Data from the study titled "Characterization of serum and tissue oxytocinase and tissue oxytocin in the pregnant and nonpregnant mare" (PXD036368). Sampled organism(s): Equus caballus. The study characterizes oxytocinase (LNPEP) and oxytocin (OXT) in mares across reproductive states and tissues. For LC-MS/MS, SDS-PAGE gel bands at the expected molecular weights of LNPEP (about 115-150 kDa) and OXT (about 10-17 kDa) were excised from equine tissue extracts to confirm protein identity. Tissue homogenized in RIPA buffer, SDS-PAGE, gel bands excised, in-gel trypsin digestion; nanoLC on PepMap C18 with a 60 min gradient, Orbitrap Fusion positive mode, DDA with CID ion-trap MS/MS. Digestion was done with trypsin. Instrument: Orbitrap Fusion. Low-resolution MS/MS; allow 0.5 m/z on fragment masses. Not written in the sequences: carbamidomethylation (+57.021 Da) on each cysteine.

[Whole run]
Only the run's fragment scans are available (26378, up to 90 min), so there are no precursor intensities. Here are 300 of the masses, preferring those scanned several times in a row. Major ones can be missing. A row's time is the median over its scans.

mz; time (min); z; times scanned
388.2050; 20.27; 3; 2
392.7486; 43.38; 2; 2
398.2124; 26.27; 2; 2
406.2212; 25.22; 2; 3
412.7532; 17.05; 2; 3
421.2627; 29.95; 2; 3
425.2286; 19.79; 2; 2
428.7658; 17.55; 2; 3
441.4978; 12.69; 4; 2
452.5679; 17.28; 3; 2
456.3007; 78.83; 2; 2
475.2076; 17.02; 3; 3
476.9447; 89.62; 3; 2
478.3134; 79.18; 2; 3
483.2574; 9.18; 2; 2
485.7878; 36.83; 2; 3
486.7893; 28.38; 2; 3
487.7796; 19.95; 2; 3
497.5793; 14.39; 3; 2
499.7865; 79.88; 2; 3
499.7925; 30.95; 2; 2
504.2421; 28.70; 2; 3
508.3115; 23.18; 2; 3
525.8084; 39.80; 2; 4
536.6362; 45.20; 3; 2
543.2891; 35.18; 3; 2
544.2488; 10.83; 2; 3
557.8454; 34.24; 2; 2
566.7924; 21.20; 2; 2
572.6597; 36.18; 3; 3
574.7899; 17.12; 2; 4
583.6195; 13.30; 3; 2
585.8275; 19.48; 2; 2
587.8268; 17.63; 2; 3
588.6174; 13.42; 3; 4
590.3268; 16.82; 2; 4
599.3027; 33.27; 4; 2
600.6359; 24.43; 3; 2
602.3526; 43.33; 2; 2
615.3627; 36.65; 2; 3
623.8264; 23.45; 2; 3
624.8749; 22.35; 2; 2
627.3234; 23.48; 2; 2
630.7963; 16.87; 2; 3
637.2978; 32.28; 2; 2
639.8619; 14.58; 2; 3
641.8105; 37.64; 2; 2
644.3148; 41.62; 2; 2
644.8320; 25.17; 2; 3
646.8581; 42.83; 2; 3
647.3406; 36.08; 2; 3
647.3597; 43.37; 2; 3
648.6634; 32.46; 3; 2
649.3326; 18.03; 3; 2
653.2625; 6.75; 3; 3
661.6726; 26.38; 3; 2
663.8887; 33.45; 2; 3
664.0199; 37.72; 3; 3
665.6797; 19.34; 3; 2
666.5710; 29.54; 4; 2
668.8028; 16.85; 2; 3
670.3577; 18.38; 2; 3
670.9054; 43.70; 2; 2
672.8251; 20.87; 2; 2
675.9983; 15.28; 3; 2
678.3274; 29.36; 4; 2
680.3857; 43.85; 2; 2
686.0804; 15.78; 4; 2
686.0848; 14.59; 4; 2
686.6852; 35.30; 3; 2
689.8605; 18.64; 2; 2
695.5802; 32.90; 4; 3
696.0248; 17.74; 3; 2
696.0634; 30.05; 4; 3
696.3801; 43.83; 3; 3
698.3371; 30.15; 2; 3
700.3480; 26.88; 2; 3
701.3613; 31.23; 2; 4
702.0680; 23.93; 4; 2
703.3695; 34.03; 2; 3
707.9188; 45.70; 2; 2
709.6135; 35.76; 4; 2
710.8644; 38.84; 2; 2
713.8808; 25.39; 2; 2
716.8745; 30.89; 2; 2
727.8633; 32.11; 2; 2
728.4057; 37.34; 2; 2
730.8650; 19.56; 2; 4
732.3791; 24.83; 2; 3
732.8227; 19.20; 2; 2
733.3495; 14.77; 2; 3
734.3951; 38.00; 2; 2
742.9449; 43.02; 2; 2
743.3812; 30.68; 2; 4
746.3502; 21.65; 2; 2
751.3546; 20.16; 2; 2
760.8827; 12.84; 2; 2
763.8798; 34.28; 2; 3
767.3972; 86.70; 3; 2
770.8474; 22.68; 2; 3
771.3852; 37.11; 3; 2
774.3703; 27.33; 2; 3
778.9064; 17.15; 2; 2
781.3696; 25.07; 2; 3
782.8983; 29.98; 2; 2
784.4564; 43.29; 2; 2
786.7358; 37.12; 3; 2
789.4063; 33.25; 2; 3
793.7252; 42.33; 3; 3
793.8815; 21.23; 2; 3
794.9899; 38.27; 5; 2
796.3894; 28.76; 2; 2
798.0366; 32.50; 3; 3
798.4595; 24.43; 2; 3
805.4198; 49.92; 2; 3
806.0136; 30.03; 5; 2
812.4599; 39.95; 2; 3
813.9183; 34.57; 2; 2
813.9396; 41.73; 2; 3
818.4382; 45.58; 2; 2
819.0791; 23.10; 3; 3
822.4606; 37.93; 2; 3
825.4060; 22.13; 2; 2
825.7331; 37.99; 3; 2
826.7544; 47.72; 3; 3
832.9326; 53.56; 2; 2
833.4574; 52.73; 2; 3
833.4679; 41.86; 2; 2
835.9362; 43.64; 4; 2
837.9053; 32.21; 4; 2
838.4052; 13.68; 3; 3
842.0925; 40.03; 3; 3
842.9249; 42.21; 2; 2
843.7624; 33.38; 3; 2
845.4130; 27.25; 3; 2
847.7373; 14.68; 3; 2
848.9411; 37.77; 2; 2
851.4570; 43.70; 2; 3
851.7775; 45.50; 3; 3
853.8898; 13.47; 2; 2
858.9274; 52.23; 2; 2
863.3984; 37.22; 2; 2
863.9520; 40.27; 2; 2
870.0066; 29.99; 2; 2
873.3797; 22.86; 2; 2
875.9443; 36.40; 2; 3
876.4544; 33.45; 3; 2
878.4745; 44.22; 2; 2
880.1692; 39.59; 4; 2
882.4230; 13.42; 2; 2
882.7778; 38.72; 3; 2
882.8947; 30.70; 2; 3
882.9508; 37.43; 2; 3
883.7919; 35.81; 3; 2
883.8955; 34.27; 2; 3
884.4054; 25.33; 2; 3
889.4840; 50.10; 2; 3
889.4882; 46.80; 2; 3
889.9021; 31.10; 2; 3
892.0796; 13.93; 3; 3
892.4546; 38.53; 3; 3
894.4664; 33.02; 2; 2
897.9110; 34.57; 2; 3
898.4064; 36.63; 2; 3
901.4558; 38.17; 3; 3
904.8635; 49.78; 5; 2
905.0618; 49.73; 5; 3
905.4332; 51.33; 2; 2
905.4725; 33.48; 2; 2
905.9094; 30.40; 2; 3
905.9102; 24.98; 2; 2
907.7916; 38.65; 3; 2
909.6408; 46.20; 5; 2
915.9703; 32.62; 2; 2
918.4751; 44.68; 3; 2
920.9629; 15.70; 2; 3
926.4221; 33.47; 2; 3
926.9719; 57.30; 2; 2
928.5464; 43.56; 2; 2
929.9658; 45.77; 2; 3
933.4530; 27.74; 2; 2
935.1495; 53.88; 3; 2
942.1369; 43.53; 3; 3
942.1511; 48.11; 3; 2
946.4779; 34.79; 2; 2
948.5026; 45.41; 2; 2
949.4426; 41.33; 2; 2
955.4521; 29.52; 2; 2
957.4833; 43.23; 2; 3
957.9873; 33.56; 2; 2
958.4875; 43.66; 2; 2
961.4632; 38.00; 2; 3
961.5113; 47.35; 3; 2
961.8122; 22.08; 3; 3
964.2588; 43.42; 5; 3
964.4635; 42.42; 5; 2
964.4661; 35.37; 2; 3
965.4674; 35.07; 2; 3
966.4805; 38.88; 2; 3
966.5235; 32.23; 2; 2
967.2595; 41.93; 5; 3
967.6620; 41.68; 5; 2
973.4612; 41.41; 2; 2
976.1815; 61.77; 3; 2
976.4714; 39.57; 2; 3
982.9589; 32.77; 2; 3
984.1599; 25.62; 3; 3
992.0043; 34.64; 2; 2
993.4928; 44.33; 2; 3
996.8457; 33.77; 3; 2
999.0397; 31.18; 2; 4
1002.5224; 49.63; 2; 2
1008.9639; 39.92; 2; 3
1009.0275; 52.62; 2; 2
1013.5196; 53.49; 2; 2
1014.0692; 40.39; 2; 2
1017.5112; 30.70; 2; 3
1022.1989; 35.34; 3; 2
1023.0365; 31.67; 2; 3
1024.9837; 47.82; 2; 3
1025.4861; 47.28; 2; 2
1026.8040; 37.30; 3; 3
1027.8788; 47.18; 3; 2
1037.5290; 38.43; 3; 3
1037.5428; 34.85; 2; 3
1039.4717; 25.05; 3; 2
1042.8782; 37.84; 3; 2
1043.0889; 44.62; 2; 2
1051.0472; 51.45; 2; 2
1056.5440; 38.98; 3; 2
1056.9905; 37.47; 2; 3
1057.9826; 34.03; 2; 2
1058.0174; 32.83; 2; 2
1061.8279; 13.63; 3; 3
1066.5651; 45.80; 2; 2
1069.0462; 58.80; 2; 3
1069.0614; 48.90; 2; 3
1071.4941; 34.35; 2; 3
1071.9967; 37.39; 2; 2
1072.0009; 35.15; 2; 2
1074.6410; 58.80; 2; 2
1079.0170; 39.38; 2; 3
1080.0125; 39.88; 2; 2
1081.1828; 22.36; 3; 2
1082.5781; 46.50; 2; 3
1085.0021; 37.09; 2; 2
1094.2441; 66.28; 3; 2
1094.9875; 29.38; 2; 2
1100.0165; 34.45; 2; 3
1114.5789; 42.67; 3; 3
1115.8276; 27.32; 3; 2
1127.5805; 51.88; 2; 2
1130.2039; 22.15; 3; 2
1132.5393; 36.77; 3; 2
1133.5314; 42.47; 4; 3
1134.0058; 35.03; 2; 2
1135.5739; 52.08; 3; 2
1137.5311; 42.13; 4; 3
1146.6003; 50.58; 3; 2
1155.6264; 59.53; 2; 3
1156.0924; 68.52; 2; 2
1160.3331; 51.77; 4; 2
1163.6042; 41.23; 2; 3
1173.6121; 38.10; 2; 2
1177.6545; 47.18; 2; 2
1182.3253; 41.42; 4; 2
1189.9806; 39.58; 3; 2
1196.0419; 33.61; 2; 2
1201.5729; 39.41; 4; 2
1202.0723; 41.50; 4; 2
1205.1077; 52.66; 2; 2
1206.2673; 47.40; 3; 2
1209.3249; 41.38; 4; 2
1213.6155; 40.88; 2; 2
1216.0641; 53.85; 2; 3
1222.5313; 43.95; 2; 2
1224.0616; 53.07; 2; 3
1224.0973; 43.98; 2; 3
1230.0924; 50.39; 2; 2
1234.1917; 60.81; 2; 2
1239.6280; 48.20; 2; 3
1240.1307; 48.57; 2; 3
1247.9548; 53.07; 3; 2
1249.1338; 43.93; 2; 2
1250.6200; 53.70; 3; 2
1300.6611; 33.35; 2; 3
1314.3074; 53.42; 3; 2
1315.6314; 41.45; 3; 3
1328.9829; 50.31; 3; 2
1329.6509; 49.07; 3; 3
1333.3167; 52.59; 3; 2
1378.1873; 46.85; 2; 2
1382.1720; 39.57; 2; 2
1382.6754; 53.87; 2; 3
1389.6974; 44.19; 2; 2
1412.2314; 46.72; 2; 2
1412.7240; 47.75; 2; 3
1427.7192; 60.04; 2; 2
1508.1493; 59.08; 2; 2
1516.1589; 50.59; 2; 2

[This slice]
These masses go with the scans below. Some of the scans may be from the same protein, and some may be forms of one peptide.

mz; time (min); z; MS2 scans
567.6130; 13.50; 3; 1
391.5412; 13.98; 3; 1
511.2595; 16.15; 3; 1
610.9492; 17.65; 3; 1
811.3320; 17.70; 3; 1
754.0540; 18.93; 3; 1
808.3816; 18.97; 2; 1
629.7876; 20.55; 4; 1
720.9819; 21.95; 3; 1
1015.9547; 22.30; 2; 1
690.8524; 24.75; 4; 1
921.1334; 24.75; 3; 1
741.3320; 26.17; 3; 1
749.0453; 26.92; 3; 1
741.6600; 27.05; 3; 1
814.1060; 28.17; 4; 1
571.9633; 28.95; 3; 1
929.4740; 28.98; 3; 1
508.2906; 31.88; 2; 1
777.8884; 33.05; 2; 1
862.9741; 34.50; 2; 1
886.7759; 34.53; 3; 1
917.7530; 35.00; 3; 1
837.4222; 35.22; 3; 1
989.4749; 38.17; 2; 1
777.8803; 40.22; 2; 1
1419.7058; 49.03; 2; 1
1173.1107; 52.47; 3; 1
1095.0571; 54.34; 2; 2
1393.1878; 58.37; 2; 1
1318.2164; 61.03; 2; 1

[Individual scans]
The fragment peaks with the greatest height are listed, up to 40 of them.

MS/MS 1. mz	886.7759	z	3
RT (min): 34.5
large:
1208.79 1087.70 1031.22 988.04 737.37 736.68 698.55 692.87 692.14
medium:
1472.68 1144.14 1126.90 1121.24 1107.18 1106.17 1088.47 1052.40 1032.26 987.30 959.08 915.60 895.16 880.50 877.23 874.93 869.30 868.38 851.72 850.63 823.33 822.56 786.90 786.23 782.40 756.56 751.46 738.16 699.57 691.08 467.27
Suggested sequence: QIEILSGSWPEQTYKEGTQATYK isolated at M+1
How sure: 90%
Runners-up: n/a
Source protein: Complement factor H (CFH, F7E3H8)
Identified fragments:
- 1031.22: y18^2
- 1208.79: y21^2
- 1087.70: y19^2
- 987.30: y17^2
- 822.56: y14^2
- 1144.14: y20^2
- 751.46: y7-NH3
- 959.08: y16^2
- 467.27: b4-NH3
- 915.60: y15^2

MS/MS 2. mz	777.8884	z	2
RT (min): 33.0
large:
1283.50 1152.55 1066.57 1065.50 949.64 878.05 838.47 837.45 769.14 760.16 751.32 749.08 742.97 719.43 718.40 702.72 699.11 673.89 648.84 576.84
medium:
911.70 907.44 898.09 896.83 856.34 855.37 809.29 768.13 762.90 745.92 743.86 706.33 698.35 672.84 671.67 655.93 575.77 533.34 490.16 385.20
Suggested sequence: (+42.01)-TTSASPLHPYWPR
How sure: 99%
Runners-up: n/a
Source protein: EBP cholestenol delta-isomerase (EBP, F6YVN4)
Identified fragments:
- 718.40: y5
- 837.45: b8
- 769.14: precursor-H2O^2
- 1065.50: y8
- 719.43: y5 isotope
- 1066.57: y8 isotope
- 576.84: y9^2
- 1283.50: b11
- 1152.55: y9
- 838.47: b8 isotope
- 855.37: y6
- 385.20: b4-H2O
- 706.33: y12^2
- 655.93: y11^2
- 533.34: y8^2
- 856.34: y6 isotope
- 490.16: b5

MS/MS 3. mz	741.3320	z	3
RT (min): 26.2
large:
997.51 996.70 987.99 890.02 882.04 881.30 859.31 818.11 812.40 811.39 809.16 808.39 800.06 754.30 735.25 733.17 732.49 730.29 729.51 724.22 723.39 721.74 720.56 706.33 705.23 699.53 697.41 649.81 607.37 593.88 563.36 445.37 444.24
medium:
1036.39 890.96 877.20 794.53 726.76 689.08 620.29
Suggested sequence: TEDEIRYECTNGFYPATR
How sure: 90%
Runners-up: n/a
Source protein: Complement factor H (CFH, F7E3H8)
Identified fragments:
- 444.24: y4
- 607.37: y5
- 890.02: b14^2
- 996.70: y16^2
- 808.39: b13^2
- 811.39: y7
- 818.11: y13^2
- 593.88: y10^2
- 754.30: y6
- 812.40: y7 isotope
- 445.37: y4 isotope
- 1036.39: b8

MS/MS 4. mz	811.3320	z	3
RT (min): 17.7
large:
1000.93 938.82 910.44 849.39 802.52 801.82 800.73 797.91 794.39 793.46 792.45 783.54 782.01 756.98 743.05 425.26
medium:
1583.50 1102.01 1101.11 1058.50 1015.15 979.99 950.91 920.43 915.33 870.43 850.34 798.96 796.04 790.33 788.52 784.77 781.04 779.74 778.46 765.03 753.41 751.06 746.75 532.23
Suggested sequence: CRPGAGVDYSCECAPGYQGDGR
How sure: 90%
Runners-up: n/a
Source protein: Nidogen 2 (NID2, F6VYL1)
Identified fragments:
- 792.45: b14^2
- 849.39: y8
- 425.26: y8^2
- 1000.93: y19-H2O^2
- 756.98: b13^2
- 783.54: b14-H2O^2
- 850.34: y8 isotope
- 950.91: b17^2
- 1015.15: b18^2
- 1101.11: b20^2
- 532.23: y5
- 1058.50: y20^2
- 920.43: y9
- 1583.50: b14

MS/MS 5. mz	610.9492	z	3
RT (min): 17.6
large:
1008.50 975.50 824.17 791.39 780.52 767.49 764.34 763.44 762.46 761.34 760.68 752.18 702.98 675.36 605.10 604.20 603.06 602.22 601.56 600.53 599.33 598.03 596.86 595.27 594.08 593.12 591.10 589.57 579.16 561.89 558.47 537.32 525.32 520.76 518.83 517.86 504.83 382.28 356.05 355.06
Suggested sequence: FYGNGQQCLPEGAPHR
How sure: 90%
Runners-up: n/a
Source protein: Nidogen 2 (NID2, F6VYL1)
Identified fragments:
- 761.34: y14^2
- 763.44: y7
- 764.34: y7 isotope
- 702.98: b13-H2O^2
- 675.36: y12^2
- 537.32: y5

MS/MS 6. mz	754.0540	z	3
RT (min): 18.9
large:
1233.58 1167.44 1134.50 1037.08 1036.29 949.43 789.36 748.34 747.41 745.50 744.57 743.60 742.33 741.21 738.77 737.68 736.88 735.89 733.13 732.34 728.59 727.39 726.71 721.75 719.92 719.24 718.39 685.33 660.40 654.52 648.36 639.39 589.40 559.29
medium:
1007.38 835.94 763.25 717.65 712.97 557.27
Suggested sequence: not identified

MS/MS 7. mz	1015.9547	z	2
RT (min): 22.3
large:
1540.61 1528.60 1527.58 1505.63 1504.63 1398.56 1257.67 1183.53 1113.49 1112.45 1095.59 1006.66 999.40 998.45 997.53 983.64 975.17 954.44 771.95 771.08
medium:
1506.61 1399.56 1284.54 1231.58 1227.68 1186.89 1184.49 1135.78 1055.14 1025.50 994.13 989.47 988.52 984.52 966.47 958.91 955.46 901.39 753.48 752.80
Suggested sequence: M(+15.99)AANVENTASADSEAYIEK isolated at M+1
How sure: 90%
Runners-up: n/a
Source protein: Kinesin family member 13B (KIF13B, A0A3Q2ICN9)
Identified fragments:
- 1112.45: y10
- 1527.58: y14
- 1183.53: y11
- 954.44: y8
- 1398.56: y13
- 1113.49: y10 isotope
- 1006.66: precursor-H2O^2
- 1528.60: y14 isotope
- 901.39: b9-NH3
- 1284.54: y12
- 955.46: y8 isotope
- 1025.50: y9
- 1184.49: y11 isotope
- 1399.56: y13 isotope

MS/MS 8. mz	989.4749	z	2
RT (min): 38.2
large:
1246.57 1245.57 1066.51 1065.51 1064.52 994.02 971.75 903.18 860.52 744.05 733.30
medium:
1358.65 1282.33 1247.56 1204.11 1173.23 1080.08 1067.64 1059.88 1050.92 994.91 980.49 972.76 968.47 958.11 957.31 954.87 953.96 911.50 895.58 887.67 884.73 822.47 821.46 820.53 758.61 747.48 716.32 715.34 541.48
Suggested sequence: GM(+15.99)WTQLPQCIATDELAK
How sure: 90%
Runners-up: n/a
Source protein: Complement factor H (CFH, F7E3H8)
Identified fragments:
- 1245.57: y11
- 1246.57: y11 isotope
- 744.05: y13^2
- 733.30: b6
- 860.52: y8
- 1358.65: y12
- 715.34: b6-H2O
- 980.49: precursor-H2O^2
- 887.67: y15^2
- 747.48: y7

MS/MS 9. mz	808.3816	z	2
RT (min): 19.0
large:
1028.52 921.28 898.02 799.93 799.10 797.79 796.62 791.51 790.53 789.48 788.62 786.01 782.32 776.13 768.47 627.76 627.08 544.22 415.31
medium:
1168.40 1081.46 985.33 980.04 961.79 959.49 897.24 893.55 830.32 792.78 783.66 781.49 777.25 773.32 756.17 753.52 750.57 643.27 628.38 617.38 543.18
Suggested sequence: unassigned

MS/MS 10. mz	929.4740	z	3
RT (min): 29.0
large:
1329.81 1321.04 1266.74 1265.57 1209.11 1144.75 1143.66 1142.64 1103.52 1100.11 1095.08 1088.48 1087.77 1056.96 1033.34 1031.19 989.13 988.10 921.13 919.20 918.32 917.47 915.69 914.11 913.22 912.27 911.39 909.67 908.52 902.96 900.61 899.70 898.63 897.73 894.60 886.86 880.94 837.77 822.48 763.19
Suggested sequence: KQIEILSGSWPEQTYKEGTQATYK isolated at M+1
How sure: 85%
Runners-up: other, 15%
Source protein: Complement factor H (CFH, F7E3H8)
Identified fragments:
- 1087.77: y19^2
- 1265.57: y22^2
- 1031.19: y18^2
- 880.94: b15^2
- 1142.64: b10
- 915.69: y15^2
- 822.48: y14^2
- 837.77: y22-H2O^3
- 1088.48: b19^2
- 1143.66: b10 isotope

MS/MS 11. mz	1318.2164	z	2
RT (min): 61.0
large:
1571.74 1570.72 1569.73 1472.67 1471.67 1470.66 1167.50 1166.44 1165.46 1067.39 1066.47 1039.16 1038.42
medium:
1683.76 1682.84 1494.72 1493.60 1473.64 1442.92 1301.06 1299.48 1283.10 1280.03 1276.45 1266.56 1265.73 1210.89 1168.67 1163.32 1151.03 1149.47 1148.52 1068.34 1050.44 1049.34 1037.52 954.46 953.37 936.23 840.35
Suggested sequence: NADPAELELIVPSPAFILTAESLPK
How sure: 60%
Runners-up: other, 40%
Source protein: Collagen alpha-3(VI) chain (COL6A3, A0A5F5PTP6), if the peptide is right
Identified fragments:
- 1470.66: y14
- 1165.46: b11
- 1166.44: b11 isotope
- 1038.42: a10
- 1066.47: b10
- 1569.73: y15
- 1067.39: b10 isotope
- 953.37: b9
- 1148.52: b11-NH3
- 1049.34: b10-NH3
- 1682.84: y16
- 1050.44: b10-NH3 isotope
- 936.23: b9-NH3

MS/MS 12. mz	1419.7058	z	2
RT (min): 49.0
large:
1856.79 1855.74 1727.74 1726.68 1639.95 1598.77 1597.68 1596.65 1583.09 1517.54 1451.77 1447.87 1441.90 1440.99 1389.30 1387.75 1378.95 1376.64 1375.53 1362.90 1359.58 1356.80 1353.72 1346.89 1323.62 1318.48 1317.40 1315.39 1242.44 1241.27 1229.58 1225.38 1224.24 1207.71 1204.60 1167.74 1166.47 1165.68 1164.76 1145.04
Suggested sequence: unassigned

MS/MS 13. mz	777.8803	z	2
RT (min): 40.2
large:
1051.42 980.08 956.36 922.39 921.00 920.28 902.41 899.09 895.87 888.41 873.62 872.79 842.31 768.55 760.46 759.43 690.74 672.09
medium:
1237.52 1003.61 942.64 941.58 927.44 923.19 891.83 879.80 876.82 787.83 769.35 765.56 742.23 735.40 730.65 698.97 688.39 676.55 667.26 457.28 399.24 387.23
Suggested sequence: VFAWYAEDEGVLR
How sure: 90%
Runners-up: n/a
Source protein: Nidogen 2 (NID2, F6VYL1)
Identified fragments:
- 1051.42: y9
- 888.41: y8
- 667.26: b5
- 1237.52: y10
- 688.39: y6
- 387.23: y3

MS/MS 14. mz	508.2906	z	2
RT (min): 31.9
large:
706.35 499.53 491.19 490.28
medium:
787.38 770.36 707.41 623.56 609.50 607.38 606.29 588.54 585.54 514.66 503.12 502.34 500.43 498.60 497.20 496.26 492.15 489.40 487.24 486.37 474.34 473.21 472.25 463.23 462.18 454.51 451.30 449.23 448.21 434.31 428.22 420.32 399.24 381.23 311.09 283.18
Suggested sequence: unknown

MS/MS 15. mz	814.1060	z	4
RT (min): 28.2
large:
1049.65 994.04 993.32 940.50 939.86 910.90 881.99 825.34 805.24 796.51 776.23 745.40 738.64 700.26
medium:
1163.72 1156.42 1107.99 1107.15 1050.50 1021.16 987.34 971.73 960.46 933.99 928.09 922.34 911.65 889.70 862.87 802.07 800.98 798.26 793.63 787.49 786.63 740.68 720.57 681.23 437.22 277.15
Suggested sequence: FECSSGLM(+15.99)LDGPTEIHCSADGNWSGEKPR
How sure: 90%
Runners-up: n/a
Source protein: Complement factor H (CFH, F7E3H8)
Identified fragments:
- 993.32: y27^3
- 700.26: y19^3
- 939.86: y26^3
- 881.99: y24^3
- 910.90: y25^3
- 738.64: y20^3
- 1049.65: y19^2
- 776.23: y21^3
- 825.34: y22^3
- 862.87: y23^3
- 1107.15: y20^2
- 800.98: y14^2
- 681.23: y18^3
- 1163.72: y21^2
- 1021.16: y18^2
- 1156.42: b10
- 437.22: b3
- 922.34: y16^2
- 277.15: b2

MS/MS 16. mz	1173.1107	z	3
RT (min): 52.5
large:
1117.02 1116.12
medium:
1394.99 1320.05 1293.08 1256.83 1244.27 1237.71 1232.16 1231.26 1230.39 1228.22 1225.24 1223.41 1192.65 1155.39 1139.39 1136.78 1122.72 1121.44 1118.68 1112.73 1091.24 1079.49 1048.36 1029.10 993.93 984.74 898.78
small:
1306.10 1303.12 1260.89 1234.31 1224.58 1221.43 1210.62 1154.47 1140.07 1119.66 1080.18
Suggested sequence: no reliable match

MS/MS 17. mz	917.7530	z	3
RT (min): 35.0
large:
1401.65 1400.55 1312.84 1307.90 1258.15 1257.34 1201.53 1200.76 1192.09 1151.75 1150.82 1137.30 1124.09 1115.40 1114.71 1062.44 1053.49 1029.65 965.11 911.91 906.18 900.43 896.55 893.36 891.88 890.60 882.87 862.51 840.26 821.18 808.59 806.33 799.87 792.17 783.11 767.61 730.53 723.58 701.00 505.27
Suggested sequence: HTIVGADSVQCYHFGWSPGFPTCK
How sure: 90%
Runners-up: n/a
Source protein: Complement factor H (CFH, F7E3H8)
Identified fragments:
- 1150.82: y20^2
- 806.33: y7
- 701.00: b19^3
- 1257.34: y22^2
- 1124.09: b20^2
- 911.91: precursor-H2O^3
- 1200.76: y21^2
- 808.59: b14^2
- 862.51: b9-H2O
- 893.36: y8
- 1307.90: y23^2
- 1029.65: y17^2
- 505.27: y4
- 792.17: y13^2
- 1062.44: y9-NH3

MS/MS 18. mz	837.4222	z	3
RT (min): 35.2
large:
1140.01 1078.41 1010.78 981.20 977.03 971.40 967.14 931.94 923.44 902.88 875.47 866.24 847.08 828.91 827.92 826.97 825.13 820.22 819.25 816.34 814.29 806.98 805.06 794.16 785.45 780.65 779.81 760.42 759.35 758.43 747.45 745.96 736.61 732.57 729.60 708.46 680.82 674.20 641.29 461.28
Suggested sequence: VGPTPVHFTDVDLHAYIVSNDGR isolated at M+1
How sure: 90%
Runners-up: n/a
Source protein: Nidogen 2 (NID2, F6VYL1)
Identified fragments:
- 758.43: b14^2
- 794.16: b15^2
- 931.94: b17^2
- 760.42: y7
- 1078.41: y19^2
- 875.47: b16^2
- 923.44: y8
- 1140.01: b21^2
- 461.28: y4

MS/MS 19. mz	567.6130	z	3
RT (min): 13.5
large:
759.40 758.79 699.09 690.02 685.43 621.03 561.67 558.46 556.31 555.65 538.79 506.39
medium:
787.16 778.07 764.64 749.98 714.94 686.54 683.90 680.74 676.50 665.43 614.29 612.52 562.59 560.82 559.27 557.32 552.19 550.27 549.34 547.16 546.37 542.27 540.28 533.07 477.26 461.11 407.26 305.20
Suggested sequence: SPFEVNVDKAHGDASK
How sure: 99%
Runners-up: n/a
Source protein: Filamin B (FLNB, A0A5F5PVA4)
Identified fragments:
- 538.79: y15^3
- 506.39: y14^3
- 685.43: y7 or y13^2
- 758.79: y14^2
- 561.67: precursor-H2O^3
- 621.03: y12^2
- 690.02: b13-H2O^2
- 699.09: b13^2
- 542.27: b5-H2O
- 461.11: b4
- 778.07: b15^2
- 477.26: y5
- 407.26: y8^2
- 614.29: y6
- 305.20: y3

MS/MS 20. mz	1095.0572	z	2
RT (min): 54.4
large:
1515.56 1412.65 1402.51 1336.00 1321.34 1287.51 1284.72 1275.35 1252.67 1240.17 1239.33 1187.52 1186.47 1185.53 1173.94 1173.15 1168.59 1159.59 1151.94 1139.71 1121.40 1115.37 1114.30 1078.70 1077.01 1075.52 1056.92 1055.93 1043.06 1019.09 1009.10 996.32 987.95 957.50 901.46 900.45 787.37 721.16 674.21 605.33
Suggested sequence: VVNDDFSQVADVLLEDGVVR
How sure: 90%
Runners-up: n/a
Source protein: Dihydropyrimidinase (DPYS, A0A9L0RAI7)
Identified fragments:
- 1185.53: y11
- 1284.72: y12
- 900.45: y8
- 1186.47: y11 isotope
- 787.37: y7
- 1402.51: b13
- 674.21: y6
- 1075.52: b10
- 901.46: y8 isotope
- 1412.65: y13

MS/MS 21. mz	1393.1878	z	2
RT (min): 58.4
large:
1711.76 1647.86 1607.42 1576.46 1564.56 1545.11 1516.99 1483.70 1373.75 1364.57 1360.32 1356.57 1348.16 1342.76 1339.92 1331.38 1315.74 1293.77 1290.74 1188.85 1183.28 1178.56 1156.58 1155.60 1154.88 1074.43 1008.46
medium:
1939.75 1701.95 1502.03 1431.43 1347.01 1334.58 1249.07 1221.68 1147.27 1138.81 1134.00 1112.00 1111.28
Suggested sequence: APSYGAGELLDFSLADAVNQEFLTTR
How sure: 90%
Runners-up: n/a
Source protein: Desmin (DES, A0A3Q2H6B4)
Identified fragments:
- 1155.60: y21^2
- 1074.43: b11
- 1008.46: y8
- 1178.56: y10
- 1711.76: y15
- 1364.57: y12

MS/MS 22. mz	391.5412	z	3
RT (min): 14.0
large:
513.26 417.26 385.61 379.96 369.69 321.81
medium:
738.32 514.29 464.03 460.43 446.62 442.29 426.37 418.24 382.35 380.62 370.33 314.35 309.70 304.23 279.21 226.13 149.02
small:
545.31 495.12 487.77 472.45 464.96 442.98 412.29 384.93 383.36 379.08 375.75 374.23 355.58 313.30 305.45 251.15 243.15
Suggested sequence: ECKIPQIER
How sure: 99%
Runners-up: n/a
Source protein: Complement factor H (CFH, F7E3H8)
Identified fragments:
- 385.61: precursor-H2O^3
- 321.81: y5^2
- 417.26: y3
- 513.26: b4-H2O or y8-H2O^2
- 304.23: y2
- 442.29: y7^2
- 545.31: y4

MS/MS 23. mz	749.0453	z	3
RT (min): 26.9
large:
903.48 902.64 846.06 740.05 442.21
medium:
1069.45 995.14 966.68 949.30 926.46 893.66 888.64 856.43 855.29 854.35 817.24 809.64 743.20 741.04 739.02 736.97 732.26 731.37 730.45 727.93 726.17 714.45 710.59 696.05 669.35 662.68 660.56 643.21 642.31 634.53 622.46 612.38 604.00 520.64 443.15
Suggested sequence: GAQGPP(+15.99)GSTGPP(+15.99)GLIGEQGIP(+15.99)GPR
How sure: 30%
Runners-up: other, 70%
Source protein: Collagen alpha-3(VI) chain (COL6A3, A0A5F5PTP6), if the peptide is right
Identified fragments:
- 902.64: b20^2
- 442.21: y4
- 740.05: y7
- 846.06: b19^2
- 743.20: precursor-H2O^3
- 741.04: y7 isotope
- 893.66: b20-H2O^2
- 443.15: y4 isotope
- 926.46: y9
- 612.38: y6
- 739.02: y15^2
- 817.24: b18^2
- 604.00: b14^2
- 995.14: y21^2
- 660.56: b15^2
- 710.59: y14^2
- 966.68: y20^2

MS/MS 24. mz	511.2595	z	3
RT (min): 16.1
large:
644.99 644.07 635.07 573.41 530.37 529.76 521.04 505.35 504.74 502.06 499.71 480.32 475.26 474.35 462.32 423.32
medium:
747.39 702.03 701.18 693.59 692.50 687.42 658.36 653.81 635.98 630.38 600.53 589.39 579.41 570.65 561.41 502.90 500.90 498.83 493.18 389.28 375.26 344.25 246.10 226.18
Suggested sequence: KPYPDDENVVEVK
How sure: 99%
Runners-up: n/a
Source protein: Aminopeptidase (NPEPPS, A0A5F5PJE0)
Identified fragments:
- 474.35: y4
- 529.76: b9^2
- 644.07: b11^2
- 505.35: precursor-H2O^3
- 635.07: b11-H2O^2
- 480.32: b8^2
- 423.32: b7^2
- 573.41: y5
- 475.26: y4 isotope
- 375.26: y3
- 687.42: y6
- 693.59: b12^2 or y12-H2O^2
- 653.81: y11^2
- 246.10: y2
- 579.41: b10^2
- 226.18: b2
- 389.28: b3
- 344.25: y6^2

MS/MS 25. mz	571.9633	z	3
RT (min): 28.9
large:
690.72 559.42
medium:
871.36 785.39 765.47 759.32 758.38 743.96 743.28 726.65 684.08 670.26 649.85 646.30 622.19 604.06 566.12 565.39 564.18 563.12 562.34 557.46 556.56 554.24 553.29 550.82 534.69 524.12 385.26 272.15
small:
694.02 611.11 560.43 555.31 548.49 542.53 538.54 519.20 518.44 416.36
Suggested sequence: VEVERDNLLDDLQR
How sure: 90%
Runners-up: n/a
Source protein: Desmin (DES, A0A3Q2H6B4)
Identified fragments:
- 566.12: precursor-H2O^3
- 646.30: y5
- 649.85: b11^2
- 534.69: b9^2
- 416.36: y3
- 694.02: y11^2

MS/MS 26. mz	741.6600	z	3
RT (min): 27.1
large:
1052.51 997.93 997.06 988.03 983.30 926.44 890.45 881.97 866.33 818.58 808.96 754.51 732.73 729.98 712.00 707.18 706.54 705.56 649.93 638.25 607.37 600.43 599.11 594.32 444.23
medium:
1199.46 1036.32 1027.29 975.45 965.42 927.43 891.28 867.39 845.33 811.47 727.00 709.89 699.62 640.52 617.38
Compared with scan 3, this peptide measures about 0.98 Da heavier. Recurring here: that scan's b14^2, y4, y5, y6, y7, y10^2, y13^2 and y16^2.
Suggested sequence: TEDEIRYECTN(+0.98)GFYPATR
How sure: 98%
Runners-up: n/a
Source protein: Complement factor H (CFH, F7E3H8)
Identified fragments:
- 997.06: y16^2
- 444.23: y4
- 890.45: b14^2
- 607.37: y5
- 808.96: b13^2
- 754.51: y6
- 926.44: y8
- 599.11: b9^2
- 818.58: y13^2
- 988.03: y16-H2O^2
- 1052.51: y17-H2O^2
- 594.32: y10^2
- 707.18: b11^2
- 1036.32: b8
- 640.52: b10-H2O^2
- 811.47: y7
- 927.43: y8 isotope
- 965.42: b16-H2O^2

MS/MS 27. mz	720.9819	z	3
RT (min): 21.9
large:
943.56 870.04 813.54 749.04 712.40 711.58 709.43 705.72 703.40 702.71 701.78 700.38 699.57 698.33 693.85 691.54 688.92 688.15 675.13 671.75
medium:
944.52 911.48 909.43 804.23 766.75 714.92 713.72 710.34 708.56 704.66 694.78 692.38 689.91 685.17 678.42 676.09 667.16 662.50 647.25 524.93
Suggested sequence: M(+15.99)QM(+15.99)LEDEDDLAYAEAEKK
How sure: 90%
Runners-up: n/a
Source protein: Cytoplasmic dynein 1 heavy chain 1 (DYNC1H1, A0A9L0TRH1)
Identified fragments:
- 943.56: y16^2
- 870.04: y15^2
- 813.54: y14^2
- 691.54: y12^2
- 749.04: y13^2
- 909.43: y8 or b7
- 647.25: b5-H2O
- 662.50: b11^2

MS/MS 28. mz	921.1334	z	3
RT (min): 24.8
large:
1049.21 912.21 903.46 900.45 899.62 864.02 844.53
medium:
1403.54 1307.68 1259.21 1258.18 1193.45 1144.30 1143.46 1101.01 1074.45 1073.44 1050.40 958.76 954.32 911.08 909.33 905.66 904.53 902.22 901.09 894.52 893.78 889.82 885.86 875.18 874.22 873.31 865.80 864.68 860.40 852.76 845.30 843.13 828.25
Suggested sequence: VALSNM(+15.99)NVIDRKPYPDDENVVEVK isolated at M+1
How sure: 85%
Runners-up: other, 15%
Source protein: Aminopeptidase (NPEPPS, A0A5F5PJE0)
Identified fragments:
- 844.53: y14^2
- 1258.18: b22^2
- 1307.68: b23^2
- 1403.54: y12
- 1143.46: y10
- 958.76: y16^2
- 1073.44: b10
- 1193.45: b21^2
- 828.25: b8-NH3

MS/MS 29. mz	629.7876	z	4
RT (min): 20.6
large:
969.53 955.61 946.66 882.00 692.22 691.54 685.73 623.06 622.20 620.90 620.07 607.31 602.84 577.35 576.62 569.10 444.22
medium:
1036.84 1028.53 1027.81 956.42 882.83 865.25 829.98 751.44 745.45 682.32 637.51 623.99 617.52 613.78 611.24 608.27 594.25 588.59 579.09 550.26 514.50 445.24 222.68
Suggested sequence: HRTEDEIRYECTN(+0.98)GFYPATR
How sure: 40%
Runners-up: other, 60%
Source protein: Complement factor H (CFH, F7E3H8), if the peptide is right
Identified fragments:
- 444.22: y4
- 955.61: b15^2
- 882.00: b14^2
- 622.20: b5-NH3
- 946.66: b15-H2O^2
- 607.31: y5
- 637.51: b15^3
- 588.59: b14^3
- 1036.84: b16^2
- 445.24: y4 isotope
- 745.45: b11^2
- 611.24: a5
- 222.68: y4^2
- 594.25: y10^2
- 514.50: y9^2

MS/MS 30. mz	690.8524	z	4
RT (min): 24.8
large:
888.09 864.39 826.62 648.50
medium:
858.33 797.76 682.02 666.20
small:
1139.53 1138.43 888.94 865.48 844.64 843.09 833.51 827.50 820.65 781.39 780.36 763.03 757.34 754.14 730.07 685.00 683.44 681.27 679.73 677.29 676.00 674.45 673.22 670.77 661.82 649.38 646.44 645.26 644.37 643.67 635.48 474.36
Suggested sequence: VALSNM(+15.99)NVIDRKPYPDDENVVEVK
How sure: 90%
Runners-up: n/a
Source protein: Aminopeptidase (NPEPPS, A0A5F5PJE0)
Identified fragments:
- 864.39: y22^3
- 826.62: y21^3
- 888.09: y23^3
- 858.33: b15^2 or y22-H2O^3
- 474.36: y4
- 844.64: y14^2

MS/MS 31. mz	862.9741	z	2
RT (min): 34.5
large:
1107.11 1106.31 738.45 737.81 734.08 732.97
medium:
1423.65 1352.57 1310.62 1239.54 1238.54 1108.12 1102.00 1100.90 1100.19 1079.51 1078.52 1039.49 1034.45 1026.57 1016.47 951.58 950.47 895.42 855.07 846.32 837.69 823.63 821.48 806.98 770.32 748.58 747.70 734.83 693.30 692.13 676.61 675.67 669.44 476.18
Suggested sequence: IFILCKEEYLIQR
How sure: 90%
Runners-up: n/a
Source protein: Complement factor H (CFH, F7E3H8)
Identified fragments:
- 732.97: y11^2
- 676.61: y10^2
- 950.47: y7
- 476.18: y7^2
- 1078.52: y8
- 692.13: y5
- 1016.47: b8-NH3
- 1238.54: y9
- 821.48: y6

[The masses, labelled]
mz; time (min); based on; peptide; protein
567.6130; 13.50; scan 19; SPFEVNVDKAHGDASK; FLNB
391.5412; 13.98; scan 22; ECKIPQIER; CFH
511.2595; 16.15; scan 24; KPYPDDENVVEVK; NPEPPS
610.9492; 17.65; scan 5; FYGNGQQCLPEGAPHR; NID2
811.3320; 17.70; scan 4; CRPGAGVDYSCECAPGYQGDGR; NID2
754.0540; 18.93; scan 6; not assigned; -
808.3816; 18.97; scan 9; not assigned; -
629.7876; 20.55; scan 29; HRTEDEIRYECTN(+0.98)GFYPATR (only a guess); CFH, if the peptide is right
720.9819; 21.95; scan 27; M(+15.99)QM(+15.99)LEDEDDLAYAEAEKK; DYNC1H1
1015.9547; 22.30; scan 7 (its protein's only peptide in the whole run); M(+15.99)AANVENTASADSEAYIEK isolated at M+1; KIF13B (rests on one peptide)
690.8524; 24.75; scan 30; VALSNM(+15.99)NVIDRKPYPDDENVVEVK; NPEPPS
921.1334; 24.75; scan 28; VALSNM(+15.99)NVIDRKPYPDDENVVEVK isolated at M+1; NPEPPS
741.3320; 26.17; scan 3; TEDEIRYECTNGFYPATR; CFH
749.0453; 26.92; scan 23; GAQGPP(+15.99)GSTGPP(+15.99)GLIGEQGIP(+15.99)GPR (only a guess); COL6A3, if the peptide is right
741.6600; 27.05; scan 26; TEDEIRYECTN(+0.98)GFYPATR; CFH
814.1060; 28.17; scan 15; FECSSGLM(+15.99)LDGPTEIHCSADGNWSGEKPR; CFH
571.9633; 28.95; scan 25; VEVERDNLLDDLQR; DES
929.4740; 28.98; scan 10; KQIEILSGSWPEQTYKEGTQATYK isolated at M+1; CFH
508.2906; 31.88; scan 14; not assigned; -
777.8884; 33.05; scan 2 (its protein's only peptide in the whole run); (+42.01)-TTSASPLHPYWPR; EBP (rests on one peptide)
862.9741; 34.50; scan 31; IFILCKEEYLIQR; CFH
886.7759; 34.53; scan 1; QIEILSGSWPEQTYKEGTQATYK isolated at M+1; CFH
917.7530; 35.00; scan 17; HTIVGADSVQCYHFGWSPGFPTCK; CFH
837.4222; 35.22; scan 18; VGPTPVHFTDVDLHAYIVSNDGR isolated at M+1; NID2
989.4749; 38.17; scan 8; GM(+15.99)WTQLPQCIATDELAK; CFH
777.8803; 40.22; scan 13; VFAWYAEDEGVLR; NID2
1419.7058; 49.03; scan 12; not assigned; -
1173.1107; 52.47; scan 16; not assigned; -
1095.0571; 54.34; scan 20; VVNDDFSQVADVLLEDGVVR; DPYS
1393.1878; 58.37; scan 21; APSYGAGELLDFSLADAVNQEFLTTR; DES
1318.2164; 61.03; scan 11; NADPAELELIVPSPAFILTAESLPK (uncertain); COL6A3, if the peptide is right

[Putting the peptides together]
- Scans 1, 3, 8, 10, 15, 17, 22, 26 and 31: 8 peptides of Complement factor H (CFH, F7E3H8). These scans cover residues 36-59, 184-212, 294-311, 576-584, 609-632, 744-760 and 841-853 of its 1192 residues. Scan 29 may belong here too.
- Scans 4, 5, 13 and 18: 4 peptides of Nidogen 2 (NID2, F6VYL1). These scans cover residues 531-546, 557-579, 744-756 and 791-812 of its 1388 residues.
- Scans 21 and 25: 2 peptides of Desmin (DES, A0A3Q2H6B4). These scans cover residues 79-104 and 175-188 of its 494 residues.
- Scans 24, 28 and 30: 2 peptides of Aminopeptidase (NPEPPS, A0A5F5PJE0). These scans cover residues 253-276 of its 961 residues.